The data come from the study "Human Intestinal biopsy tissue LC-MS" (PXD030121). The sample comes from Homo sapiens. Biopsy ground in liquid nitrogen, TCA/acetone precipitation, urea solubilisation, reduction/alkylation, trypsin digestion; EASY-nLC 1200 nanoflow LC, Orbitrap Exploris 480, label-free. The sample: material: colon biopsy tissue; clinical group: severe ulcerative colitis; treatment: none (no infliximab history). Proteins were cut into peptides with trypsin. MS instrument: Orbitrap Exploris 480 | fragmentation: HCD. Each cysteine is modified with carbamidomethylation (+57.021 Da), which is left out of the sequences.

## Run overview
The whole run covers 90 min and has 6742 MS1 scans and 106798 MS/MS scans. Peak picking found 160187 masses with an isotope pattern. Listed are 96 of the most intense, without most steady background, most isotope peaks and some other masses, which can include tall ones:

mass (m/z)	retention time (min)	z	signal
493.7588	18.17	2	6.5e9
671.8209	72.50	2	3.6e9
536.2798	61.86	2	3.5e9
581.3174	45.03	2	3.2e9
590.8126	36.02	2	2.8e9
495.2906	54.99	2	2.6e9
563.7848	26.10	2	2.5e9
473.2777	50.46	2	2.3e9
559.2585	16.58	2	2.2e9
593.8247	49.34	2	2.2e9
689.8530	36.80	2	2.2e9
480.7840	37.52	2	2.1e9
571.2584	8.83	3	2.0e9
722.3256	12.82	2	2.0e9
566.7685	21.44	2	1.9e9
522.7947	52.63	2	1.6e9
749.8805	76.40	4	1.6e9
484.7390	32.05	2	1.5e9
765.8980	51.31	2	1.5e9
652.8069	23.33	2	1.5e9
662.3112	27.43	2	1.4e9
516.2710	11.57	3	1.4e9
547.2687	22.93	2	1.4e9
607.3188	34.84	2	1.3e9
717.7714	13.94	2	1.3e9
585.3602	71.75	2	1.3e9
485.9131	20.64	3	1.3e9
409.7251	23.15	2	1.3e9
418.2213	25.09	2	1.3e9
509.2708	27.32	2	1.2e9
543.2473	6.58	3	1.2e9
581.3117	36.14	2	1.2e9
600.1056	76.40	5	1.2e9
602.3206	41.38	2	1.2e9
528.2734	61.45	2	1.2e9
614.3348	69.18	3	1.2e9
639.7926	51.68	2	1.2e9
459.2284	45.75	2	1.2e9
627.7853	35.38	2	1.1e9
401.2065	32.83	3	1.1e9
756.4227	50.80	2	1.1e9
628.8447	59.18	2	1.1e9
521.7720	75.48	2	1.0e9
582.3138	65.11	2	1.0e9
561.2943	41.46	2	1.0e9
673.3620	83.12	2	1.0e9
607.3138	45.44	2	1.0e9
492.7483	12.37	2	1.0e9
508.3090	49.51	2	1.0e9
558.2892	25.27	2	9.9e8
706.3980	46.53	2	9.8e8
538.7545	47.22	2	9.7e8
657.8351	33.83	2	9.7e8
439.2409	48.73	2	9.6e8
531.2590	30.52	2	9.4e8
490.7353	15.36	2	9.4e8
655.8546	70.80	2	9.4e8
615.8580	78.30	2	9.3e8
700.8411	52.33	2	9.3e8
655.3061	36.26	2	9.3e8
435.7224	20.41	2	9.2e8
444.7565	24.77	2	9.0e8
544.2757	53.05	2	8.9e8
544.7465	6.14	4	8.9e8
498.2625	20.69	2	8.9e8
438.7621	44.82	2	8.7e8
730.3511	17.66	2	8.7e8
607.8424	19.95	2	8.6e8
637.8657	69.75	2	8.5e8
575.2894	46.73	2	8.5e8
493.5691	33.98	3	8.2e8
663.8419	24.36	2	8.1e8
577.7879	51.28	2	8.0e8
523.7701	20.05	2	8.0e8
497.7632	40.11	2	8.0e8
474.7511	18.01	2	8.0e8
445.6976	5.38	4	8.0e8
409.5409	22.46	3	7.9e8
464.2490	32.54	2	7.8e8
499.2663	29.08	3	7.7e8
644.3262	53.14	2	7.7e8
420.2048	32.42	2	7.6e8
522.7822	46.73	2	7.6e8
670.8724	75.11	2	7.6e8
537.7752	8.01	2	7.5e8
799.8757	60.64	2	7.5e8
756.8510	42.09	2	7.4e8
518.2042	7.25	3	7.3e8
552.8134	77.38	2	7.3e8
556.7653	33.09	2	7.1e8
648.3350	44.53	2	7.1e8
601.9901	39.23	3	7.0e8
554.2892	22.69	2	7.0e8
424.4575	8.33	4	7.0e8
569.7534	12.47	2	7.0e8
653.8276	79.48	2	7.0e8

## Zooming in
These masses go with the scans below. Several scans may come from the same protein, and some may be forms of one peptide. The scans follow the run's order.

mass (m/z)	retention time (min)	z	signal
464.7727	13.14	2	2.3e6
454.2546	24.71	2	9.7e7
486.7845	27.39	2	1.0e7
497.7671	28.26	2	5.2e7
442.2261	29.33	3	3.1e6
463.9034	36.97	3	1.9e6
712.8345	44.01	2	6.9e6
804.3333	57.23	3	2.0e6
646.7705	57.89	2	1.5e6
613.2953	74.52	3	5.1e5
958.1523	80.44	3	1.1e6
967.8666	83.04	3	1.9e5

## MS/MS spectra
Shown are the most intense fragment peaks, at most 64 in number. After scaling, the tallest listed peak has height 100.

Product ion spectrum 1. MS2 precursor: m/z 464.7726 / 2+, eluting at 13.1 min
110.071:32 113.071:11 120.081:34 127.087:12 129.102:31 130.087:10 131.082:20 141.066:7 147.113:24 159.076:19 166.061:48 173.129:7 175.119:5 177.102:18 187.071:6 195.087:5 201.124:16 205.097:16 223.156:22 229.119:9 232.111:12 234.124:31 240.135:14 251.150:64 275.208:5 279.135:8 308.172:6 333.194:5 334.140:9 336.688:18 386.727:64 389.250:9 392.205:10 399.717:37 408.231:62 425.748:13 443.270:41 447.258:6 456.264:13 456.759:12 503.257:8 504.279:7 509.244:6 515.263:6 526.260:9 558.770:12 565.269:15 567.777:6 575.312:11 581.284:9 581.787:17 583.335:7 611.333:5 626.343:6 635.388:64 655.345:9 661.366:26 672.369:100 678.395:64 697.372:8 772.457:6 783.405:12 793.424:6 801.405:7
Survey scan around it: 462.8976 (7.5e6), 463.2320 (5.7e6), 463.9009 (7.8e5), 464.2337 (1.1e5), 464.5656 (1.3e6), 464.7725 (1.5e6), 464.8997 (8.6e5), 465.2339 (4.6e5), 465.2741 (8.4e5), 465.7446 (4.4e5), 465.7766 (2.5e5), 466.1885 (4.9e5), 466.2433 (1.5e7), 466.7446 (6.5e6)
Annotation:
147.113: y1 +K
678.395: y6
408.231: y7²⁺ +H
251.150: b2 +IH
308.172: b3 +G
611.333: b6 +VGF
129.102: y1-H2O
130.087: y1-NH3
661.366: y6-NH3
399.717: y7-NH3²⁺
223.156: a2
583.335: a6
456.264: p-NH3²⁺
110.071: imm. H
120.081: imm. F
First choice: IHGVGFK[Carbamyl]K
Confidence: moderate
Source protein: Large ribosomal subunit protein eL31 (RPL31, P62899), if the peptide is right

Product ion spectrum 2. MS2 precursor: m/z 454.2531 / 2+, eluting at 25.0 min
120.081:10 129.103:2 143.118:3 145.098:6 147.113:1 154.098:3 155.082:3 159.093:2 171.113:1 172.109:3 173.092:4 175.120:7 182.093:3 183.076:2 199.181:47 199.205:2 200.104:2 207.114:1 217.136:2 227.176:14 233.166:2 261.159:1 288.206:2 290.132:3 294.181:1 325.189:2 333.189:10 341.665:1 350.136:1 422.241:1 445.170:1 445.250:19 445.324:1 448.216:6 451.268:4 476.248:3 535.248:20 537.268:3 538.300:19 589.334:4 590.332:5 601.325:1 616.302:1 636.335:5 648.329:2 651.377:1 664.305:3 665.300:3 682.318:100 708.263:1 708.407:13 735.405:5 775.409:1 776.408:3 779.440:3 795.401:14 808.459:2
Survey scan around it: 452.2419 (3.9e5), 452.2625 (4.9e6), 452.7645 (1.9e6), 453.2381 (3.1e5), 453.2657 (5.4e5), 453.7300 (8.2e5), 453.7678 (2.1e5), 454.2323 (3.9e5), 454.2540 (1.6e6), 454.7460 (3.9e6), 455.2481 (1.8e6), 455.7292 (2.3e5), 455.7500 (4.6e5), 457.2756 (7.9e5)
Annotation:
175.120: y1 +R
288.206: y2 +I
451.268: y3 +Y
538.300: y4 +S
708.407: y6 +GL
779.440: y7 +A
200.104: b2 +QA
182.093: b2-H2O
183.076: b2-NH3
172.109: a2
445.250: p-H2O²⁺
First choice: QAGLSYIR
Confidence: very high
Source protein: ATP synthase subunit epsilon-like protein, mitochondrial (ATP5F1EP2, Q5VTU8) (or a close relative)
Further peaks fit a co-eluting peptide: MWITNGGK [z=2] - y1 147.113, y3 261.159, y5 476.248, y6 589.334, y7 775.409

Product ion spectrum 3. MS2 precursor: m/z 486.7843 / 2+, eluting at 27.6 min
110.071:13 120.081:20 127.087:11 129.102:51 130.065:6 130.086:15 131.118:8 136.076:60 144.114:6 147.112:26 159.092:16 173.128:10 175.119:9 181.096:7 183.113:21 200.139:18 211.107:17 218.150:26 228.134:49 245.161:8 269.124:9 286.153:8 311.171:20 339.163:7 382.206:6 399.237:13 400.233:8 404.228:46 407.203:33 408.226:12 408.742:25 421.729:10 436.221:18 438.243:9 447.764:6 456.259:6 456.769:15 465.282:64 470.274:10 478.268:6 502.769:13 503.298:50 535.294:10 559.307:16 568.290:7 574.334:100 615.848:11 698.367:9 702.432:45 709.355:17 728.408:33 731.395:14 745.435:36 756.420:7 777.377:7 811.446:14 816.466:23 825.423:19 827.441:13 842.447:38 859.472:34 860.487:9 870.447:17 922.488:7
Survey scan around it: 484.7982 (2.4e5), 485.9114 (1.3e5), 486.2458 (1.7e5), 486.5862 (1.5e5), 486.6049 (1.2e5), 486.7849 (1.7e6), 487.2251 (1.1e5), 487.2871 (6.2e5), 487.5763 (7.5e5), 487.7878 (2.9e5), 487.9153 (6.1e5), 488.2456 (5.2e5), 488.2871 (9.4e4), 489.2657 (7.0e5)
Annotation:
147.112: y1 +K
218.150: y2 +A
404.228: y3 +W
503.298: y4 +V
574.334: y5 +A
745.435: y6 +K[Carbamyl]
859.472: y7 +N
228.134: b2 +LN
399.237: b3 +K[Carbamyl]
470.274: b4 +A
129.102: y1-H2O
130.086: y1-NH3
728.408: y6-NH3
842.447: y7-NH3
421.729: y7-NH3²⁺
211.107: b2-NH3
382.206: b3-NH3
200.139: a2
478.268: p-NH3²⁺
286.153: int NK[Carbamyl]
456.259: int NK[Carbamyl]AV
159.092: imm. W
First choice: LNK[Carbamyl]AVWAK
Confidence: high
Source protein: Large ribosomal subunit protein eL31 (RPL31, P62899)

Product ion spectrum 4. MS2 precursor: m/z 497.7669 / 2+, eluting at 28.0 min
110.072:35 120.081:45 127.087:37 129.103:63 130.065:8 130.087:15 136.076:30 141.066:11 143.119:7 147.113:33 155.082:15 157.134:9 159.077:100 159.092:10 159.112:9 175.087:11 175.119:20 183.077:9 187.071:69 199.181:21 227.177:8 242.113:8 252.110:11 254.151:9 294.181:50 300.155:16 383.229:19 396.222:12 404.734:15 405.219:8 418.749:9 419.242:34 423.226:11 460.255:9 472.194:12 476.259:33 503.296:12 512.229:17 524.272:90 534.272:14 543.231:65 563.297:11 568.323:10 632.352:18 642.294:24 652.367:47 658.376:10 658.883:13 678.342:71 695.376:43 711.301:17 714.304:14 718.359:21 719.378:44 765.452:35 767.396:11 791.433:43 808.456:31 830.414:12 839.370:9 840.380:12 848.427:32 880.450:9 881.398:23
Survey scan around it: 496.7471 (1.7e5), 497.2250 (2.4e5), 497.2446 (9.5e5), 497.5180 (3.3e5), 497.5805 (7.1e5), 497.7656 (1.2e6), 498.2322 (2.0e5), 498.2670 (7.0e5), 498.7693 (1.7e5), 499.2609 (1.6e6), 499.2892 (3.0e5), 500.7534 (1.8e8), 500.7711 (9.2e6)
Annotation:
147.113: y1 +K
294.181: y2 +F
423.226: y3 +E
524.272: y4 +T
695.376: y5 +K[Carbamyl]
808.456: y6 +L
404.734: y6²⁺
187.071: b2 +DA
300.155: b3 +L
129.103: y1-H2O
130.087: y1-NH3
678.342: y5-NH3
791.433: y6-NH3
396.222: y6-NH3²⁺
830.414: b7-H2O
159.077: a2
120.081: imm. F
First choice: DALK[Carbamyl]TEFK
Confidence: high
Source protein: ATP synthase subunit epsilon-like protein, mitochondrial (ATP5F1EP2, Q5VTU8) (or a close relative)

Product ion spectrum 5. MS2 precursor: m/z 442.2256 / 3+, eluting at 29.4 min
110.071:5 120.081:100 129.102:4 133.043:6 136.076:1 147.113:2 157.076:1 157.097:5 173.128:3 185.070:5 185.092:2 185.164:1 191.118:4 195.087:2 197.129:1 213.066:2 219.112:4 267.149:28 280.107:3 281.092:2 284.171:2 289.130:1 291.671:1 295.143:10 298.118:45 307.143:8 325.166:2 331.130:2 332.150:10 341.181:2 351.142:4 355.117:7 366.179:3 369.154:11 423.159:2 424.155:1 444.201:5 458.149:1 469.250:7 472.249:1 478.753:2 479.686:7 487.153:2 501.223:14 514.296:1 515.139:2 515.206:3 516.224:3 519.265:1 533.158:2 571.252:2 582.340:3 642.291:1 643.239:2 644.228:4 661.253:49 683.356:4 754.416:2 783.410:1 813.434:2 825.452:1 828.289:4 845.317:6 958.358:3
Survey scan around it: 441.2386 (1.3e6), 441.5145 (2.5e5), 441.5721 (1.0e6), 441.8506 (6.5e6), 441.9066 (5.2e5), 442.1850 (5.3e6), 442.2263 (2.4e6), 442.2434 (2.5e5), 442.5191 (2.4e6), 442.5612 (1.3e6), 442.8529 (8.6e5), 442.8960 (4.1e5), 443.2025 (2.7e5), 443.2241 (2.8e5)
Annotation:
147.113: y1 +K
284.171: y2 +H
469.250: y4 +GQ
582.340: y5 +L
291.671: y5²⁺
754.416: y7 +AT
825.452: y8 +A
478.753: y9²⁺ +M
571.252: b6
642.291: b7 +A
129.102: y1-H2O
267.149: y2-NH3
110.071: imm. H
First choice: GDT[Dehydrated]LMAATLGQHK
Confidence: very low
Next best: GD[Dehydrated]TLMAATLGQHK - very low
These differ only in where the modification sits.
Source protein: N-acetylgalactosamine-6-sulfatase (GALNS, P34059), if the peptide is right

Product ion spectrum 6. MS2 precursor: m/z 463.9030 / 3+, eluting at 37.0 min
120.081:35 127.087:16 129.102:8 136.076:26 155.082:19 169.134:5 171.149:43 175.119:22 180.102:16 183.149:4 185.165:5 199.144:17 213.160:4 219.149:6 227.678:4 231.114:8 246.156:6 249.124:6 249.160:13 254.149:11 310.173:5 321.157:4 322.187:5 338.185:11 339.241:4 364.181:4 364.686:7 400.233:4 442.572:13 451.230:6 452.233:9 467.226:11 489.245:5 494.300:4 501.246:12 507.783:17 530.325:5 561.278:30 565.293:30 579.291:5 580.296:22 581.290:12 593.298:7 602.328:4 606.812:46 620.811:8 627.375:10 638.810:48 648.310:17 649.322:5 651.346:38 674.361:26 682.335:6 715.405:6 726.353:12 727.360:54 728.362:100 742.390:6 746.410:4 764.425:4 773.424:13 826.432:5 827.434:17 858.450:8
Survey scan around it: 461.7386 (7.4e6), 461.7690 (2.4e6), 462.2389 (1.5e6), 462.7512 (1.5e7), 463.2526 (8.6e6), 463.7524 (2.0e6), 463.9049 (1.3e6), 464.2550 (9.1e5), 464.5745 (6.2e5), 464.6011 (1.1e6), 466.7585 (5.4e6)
Annotation:
175.119: y1 +R
338.185: y2 +Y
501.246: y3 +Y
648.310: y4 +F
858.450: y6 +PI
507.783: y7²⁺ +R
565.293: y8²⁺ +D
638.810: y9²⁺ +M[Oxidation]
742.390: b6
321.157: y2-NH3
606.812: y9-CH4SO²⁺
442.572: p-CH4SO³⁺
120.081: imm. F
136.076: imm. Y
First choice: LM[Oxidation]DRPIFYYR
Confidence: very high
Source protein: N-acetylgalactosamine-6-sulfatase (GALNS, P34059)

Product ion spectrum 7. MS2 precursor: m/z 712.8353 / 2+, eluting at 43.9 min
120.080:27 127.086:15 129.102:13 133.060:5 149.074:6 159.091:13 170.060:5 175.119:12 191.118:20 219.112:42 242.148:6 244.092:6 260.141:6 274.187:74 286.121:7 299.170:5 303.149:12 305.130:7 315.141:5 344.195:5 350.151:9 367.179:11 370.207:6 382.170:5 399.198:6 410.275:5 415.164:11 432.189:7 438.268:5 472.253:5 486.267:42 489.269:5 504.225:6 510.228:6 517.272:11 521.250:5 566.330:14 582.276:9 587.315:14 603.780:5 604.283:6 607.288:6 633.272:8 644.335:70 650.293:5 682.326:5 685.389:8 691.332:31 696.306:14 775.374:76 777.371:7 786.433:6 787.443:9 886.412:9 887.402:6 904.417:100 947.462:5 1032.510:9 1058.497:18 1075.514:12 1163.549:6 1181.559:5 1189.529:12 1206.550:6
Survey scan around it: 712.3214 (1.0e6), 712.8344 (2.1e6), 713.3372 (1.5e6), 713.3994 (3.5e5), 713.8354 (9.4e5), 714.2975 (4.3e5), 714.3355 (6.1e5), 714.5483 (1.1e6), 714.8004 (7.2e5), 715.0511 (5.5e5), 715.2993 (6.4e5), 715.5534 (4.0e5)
Annotation:
175.119: y1 +R
274.187: y2 +V
486.267: y4 +PD
587.315: y5 +T
644.335: y6 +G
775.374: y7 +M
904.417: y8 +E
1075.514: y9 +K[Carbamyl]
1206.550: y10 +M
603.780: y10²⁺
219.112: b2 +FA
350.151: b3 +M
521.250: b4 +K[Carbamyl]
650.293: b5 +E
886.412: y8-H2O
887.402: y8-NH3
1058.497: y9-NH3
1189.529: y10-NH3
504.225: b4-NH3
633.272: b5-NH3
382.170: b6-H2O²⁺
191.118: a2
303.149: int MK[Carbamyl]
432.189: int MK[Carbamyl]E
120.080: imm. F
604.283: y10²⁺ M+1
First choice: FAMK[Carbamyl]EMGTPDVR
Confidence: high
Source protein: Large ribosomal subunit protein eL31 (RPL31, P62899)

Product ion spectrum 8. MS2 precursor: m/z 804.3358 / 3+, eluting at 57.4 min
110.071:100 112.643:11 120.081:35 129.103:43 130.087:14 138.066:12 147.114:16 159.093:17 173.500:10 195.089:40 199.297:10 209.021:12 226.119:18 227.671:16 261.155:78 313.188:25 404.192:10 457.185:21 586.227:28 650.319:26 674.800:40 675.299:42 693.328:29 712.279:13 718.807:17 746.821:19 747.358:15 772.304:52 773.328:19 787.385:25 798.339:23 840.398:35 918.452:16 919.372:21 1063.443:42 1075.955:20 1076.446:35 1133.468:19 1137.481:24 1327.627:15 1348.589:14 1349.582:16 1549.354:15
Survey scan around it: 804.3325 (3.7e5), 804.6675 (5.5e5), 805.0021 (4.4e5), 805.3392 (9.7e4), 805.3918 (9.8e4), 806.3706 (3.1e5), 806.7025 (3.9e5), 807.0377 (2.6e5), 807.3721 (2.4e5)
Annotation:
147.114: y1 +K
261.155: y2 +N
693.328: y6
840.398: y7 +F
1137.481: y9 +CH
1348.589: y11 +PN
674.800: y11²⁺
746.821: y13²⁺ +GS
195.089: b2 +HG
457.185: b4 +FD
586.227: b5 +E
772.304: b6 +W
919.372: b7 +F
1063.443: b9 +GS
129.103: y1-H2O
130.087: y1-NH3
675.299: y6-H2O
798.339: p-H2O³⁺
110.071: imm. H
120.081: imm. F
159.093: imm. W
1349.582: y11 M+1
First choice: HGFDEWFGSPNCHFGPYDNK
Confidence: very high
Source protein: N-acetylgalactosamine-6-sulfatase (GALNS, P34059)

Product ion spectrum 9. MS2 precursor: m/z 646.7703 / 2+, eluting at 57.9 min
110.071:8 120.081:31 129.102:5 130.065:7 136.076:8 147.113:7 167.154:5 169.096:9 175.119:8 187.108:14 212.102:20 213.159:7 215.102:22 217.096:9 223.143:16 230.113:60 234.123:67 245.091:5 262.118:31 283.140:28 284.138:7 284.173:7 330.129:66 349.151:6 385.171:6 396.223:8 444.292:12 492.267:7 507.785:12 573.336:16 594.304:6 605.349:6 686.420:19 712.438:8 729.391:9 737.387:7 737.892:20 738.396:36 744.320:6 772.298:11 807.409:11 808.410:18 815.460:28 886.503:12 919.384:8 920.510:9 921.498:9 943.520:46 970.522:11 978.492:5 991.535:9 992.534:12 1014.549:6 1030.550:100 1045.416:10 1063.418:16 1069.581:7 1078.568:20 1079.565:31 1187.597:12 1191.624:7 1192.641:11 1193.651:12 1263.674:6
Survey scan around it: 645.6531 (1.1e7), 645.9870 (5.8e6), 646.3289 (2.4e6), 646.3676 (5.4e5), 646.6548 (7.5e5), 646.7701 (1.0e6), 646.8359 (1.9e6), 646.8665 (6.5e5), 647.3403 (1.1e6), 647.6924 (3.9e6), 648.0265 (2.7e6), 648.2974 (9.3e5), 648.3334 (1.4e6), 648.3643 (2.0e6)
Annotation:
230.113: y2 +PN
772.298: b6
919.384: b7 +F
1063.418: b9 +GS
212.102: y2-H2O
1045.416: b9-H2O
110.071: imm. H
120.081: imm. F
First choice: HGFDEWFGSPN
Confidence: low
Source protein: N-acetylgalactosamine-6-sulfatase (GALNS, P34059), if the peptide is right

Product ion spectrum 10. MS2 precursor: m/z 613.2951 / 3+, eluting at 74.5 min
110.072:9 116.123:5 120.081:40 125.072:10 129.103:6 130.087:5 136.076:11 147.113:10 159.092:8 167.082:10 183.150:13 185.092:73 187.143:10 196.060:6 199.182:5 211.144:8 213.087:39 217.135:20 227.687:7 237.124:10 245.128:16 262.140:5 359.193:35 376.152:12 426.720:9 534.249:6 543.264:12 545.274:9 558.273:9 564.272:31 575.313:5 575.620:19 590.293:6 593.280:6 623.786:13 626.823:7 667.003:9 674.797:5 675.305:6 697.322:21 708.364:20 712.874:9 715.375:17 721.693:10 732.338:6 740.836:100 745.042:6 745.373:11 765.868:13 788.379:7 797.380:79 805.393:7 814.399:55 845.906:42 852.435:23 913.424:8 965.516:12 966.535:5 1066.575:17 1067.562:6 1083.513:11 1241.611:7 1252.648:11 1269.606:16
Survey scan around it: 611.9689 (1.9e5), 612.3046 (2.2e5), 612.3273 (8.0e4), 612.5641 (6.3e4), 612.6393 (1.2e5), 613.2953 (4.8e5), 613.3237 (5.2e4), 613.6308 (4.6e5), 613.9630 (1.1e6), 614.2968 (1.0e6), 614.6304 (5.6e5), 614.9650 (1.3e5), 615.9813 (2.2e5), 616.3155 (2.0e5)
Annotation:
575.313: y5
623.786: y11²⁺
697.322: y12²⁺ +F
740.836: y13²⁺ +S
797.380: y14²⁺ +L
845.906: y15²⁺ +P
564.272: y15³⁺
245.128: b2 +FP
788.379: y14-H2O²⁺
217.135: a2
120.081: imm. F
136.076: imm. Y
First choice: FPLSFASAEYQEALSR with a sodium ion in place of a proton (+21.982 Da) (unlocalised)
Confidence: very low
Source protein: N-acetylgalactosamine-6-sulfatase (GALNS, P34059), if the peptide is right

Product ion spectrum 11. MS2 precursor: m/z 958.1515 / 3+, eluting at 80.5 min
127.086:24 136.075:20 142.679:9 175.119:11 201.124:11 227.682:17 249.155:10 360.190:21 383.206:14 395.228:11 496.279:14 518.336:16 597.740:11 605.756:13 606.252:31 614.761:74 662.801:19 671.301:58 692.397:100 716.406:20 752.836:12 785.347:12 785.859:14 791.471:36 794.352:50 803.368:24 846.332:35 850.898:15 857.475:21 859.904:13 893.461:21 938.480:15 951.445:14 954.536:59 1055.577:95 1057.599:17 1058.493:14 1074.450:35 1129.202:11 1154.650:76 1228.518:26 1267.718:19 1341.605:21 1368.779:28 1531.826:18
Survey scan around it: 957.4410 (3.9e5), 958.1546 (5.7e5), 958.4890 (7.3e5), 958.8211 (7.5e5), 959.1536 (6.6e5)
Annotation:
395.228: y3 +TFK
496.279: y4 +T
692.397: y6 +PV
791.471: y7 +V
954.536: y8 +Y
1055.577: y9 +T
1154.650: y10 +V
1267.718: y11 +L
1368.779: y12 +T
1531.826: y13 +Y
1057.599: y18²⁺
846.332: b7
1228.518: b10 +PNK[Carbamyl]
614.761: b10²⁺
1341.605: b11 +L
671.301: b11²⁺
752.836: b12²⁺ +Y
803.368: b13²⁺ +T
859.904: b14²⁺ +L
605.756: b10-H2O²⁺
606.252: b10-NH3²⁺
662.801: b11-NH3²⁺
794.352: b13-H2O²⁺
850.898: b14-H2O²⁺
951.445: b16-NH3²⁺
201.124: int VT
360.190: int YVP
383.206: int PNK[Carbamyl]
136.075: imm. Y
First choice: RNEDEDSPNK[Carbamyl]LYTLVTYVPVTTFK
Confidence: moderate
Source protein: Large ribosomal subunit protein eL31 (RPL31, P62899), if the peptide is right

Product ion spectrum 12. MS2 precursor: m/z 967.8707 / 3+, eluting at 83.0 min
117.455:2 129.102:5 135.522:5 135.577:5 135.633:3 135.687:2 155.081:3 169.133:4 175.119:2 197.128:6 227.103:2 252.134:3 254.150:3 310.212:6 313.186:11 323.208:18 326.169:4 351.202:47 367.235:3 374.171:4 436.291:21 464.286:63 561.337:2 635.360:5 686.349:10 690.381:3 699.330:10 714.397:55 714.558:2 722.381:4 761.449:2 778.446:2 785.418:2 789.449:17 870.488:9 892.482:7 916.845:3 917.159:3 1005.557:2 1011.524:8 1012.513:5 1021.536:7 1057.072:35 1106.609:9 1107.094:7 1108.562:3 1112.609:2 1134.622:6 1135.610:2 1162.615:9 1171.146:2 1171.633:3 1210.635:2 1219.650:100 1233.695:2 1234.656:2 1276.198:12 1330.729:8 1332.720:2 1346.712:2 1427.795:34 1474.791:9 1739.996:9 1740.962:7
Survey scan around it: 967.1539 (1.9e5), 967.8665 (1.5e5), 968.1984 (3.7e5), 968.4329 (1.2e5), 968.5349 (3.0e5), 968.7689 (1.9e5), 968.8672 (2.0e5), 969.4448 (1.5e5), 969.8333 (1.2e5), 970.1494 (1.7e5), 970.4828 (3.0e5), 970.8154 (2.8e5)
Annotation:
175.119: y1 +R
635.360: y5
722.381: y6 +S
892.482: y8 +GL
1021.536: y9 +E
1134.622: y10 +I
1233.695: y11 +V
1330.729: y12 +P
1427.795: y13 +P
714.397: y13²⁺
778.446: y14²⁺ +K
1739.996: y16 +PS
870.488: y16²⁺
1057.072: y19²⁺ +PFE
1106.609: y20²⁺ +V
1171.146: y21²⁺ +E
1219.650: y22²⁺ +P
1276.198: y23²⁺ +I
155.081: b2 +PG
252.134: b3 +P
351.202: b4 +V
464.286: b5 +I
561.337: b6 +P
690.381: b7 +E
789.449: b8 +V
1162.615: b11 +PFE
1346.712: b13 +PS
1474.791: b14 +K
1005.557: b19²⁺
1210.635: y22-H2O²⁺
323.208: a4
436.291: a5
169.133: int PV-CO
197.128: int PV
227.103: int PE
254.150: int GPV
310.212: int PVI
313.186: int PSK
326.169: int PEV
367.235: int GPVI
374.171: int PFE
686.349: int PFEPSK
699.330: int PEVPFE
First choice: PGPVIPEVPFEPSKPPVIEGLSPTVYR
Confidence: very high
Source protein: HIG1 domain family member 2A, mitochondrial (HIGD2A, Q9BW72)

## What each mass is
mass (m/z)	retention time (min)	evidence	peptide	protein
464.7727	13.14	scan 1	IHGVGFK[Carbamyl]K (uncertain)	RPL31, if the peptide is right
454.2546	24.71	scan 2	QAGLSYIR	ATP5F1EP2 (or a close relative)
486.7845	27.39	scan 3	LNK[Carbamyl]AVWAK	RPL31
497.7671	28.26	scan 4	DALK[Carbamyl]TEFK	ATP5F1EP2 (or a close relative)
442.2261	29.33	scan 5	GDT[Dehydrated]LMAATLGQHK (only a guess)	GALNS, if the peptide is right
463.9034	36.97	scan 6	LM[Oxidation]DRPIFYYR	GALNS
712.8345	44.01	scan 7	FAMK[Carbamyl]EMGTPDVR	RPL31
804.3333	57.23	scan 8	HGFDEWFGSPNCHFGPYDNK	GALNS
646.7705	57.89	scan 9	HGFDEWFGSPN (only a guess)	GALNS, if the peptide is right
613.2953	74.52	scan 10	FPLSFASAEYQEALSR with a sodium ion in place of a proton (+21.982 Da) (unlocalised) (only a guess)	GALNS, if the peptide is right
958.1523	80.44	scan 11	RNEDEDSPNK[Carbamyl]LYTLVTYVPVTTFK (uncertain)	RPL31, if the peptide is right
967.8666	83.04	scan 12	PGPVIPEVPFEPSKPPVIEGLSPTVYR	HIGD2A

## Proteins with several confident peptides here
- Scans 2 and 4: 2 peptides of ATP synthase subunit epsilon-like protein, mitochondrial (ATP5F1EP2, Q5VTU8). These scans cover residues 7-14 and 25-32 of its 51 residues. Each could also come from a close relative.
- Scans 3 and 7: 2 peptides of Large ribosomal subunit protein eL31 (RPL31, P62899). These scans cover residues 52-63 and 68-75 of its 125 residues. Scans 1 and 11 may belong here too.
- Scans 6 and 8: 2 peptides of N-acetylgalactosamine-6-sulfatase (GALNS, P34059). These scans cover residues 154-173 and 377-386 of its 522 residues. Scans 5, 9 and 10 may belong here too.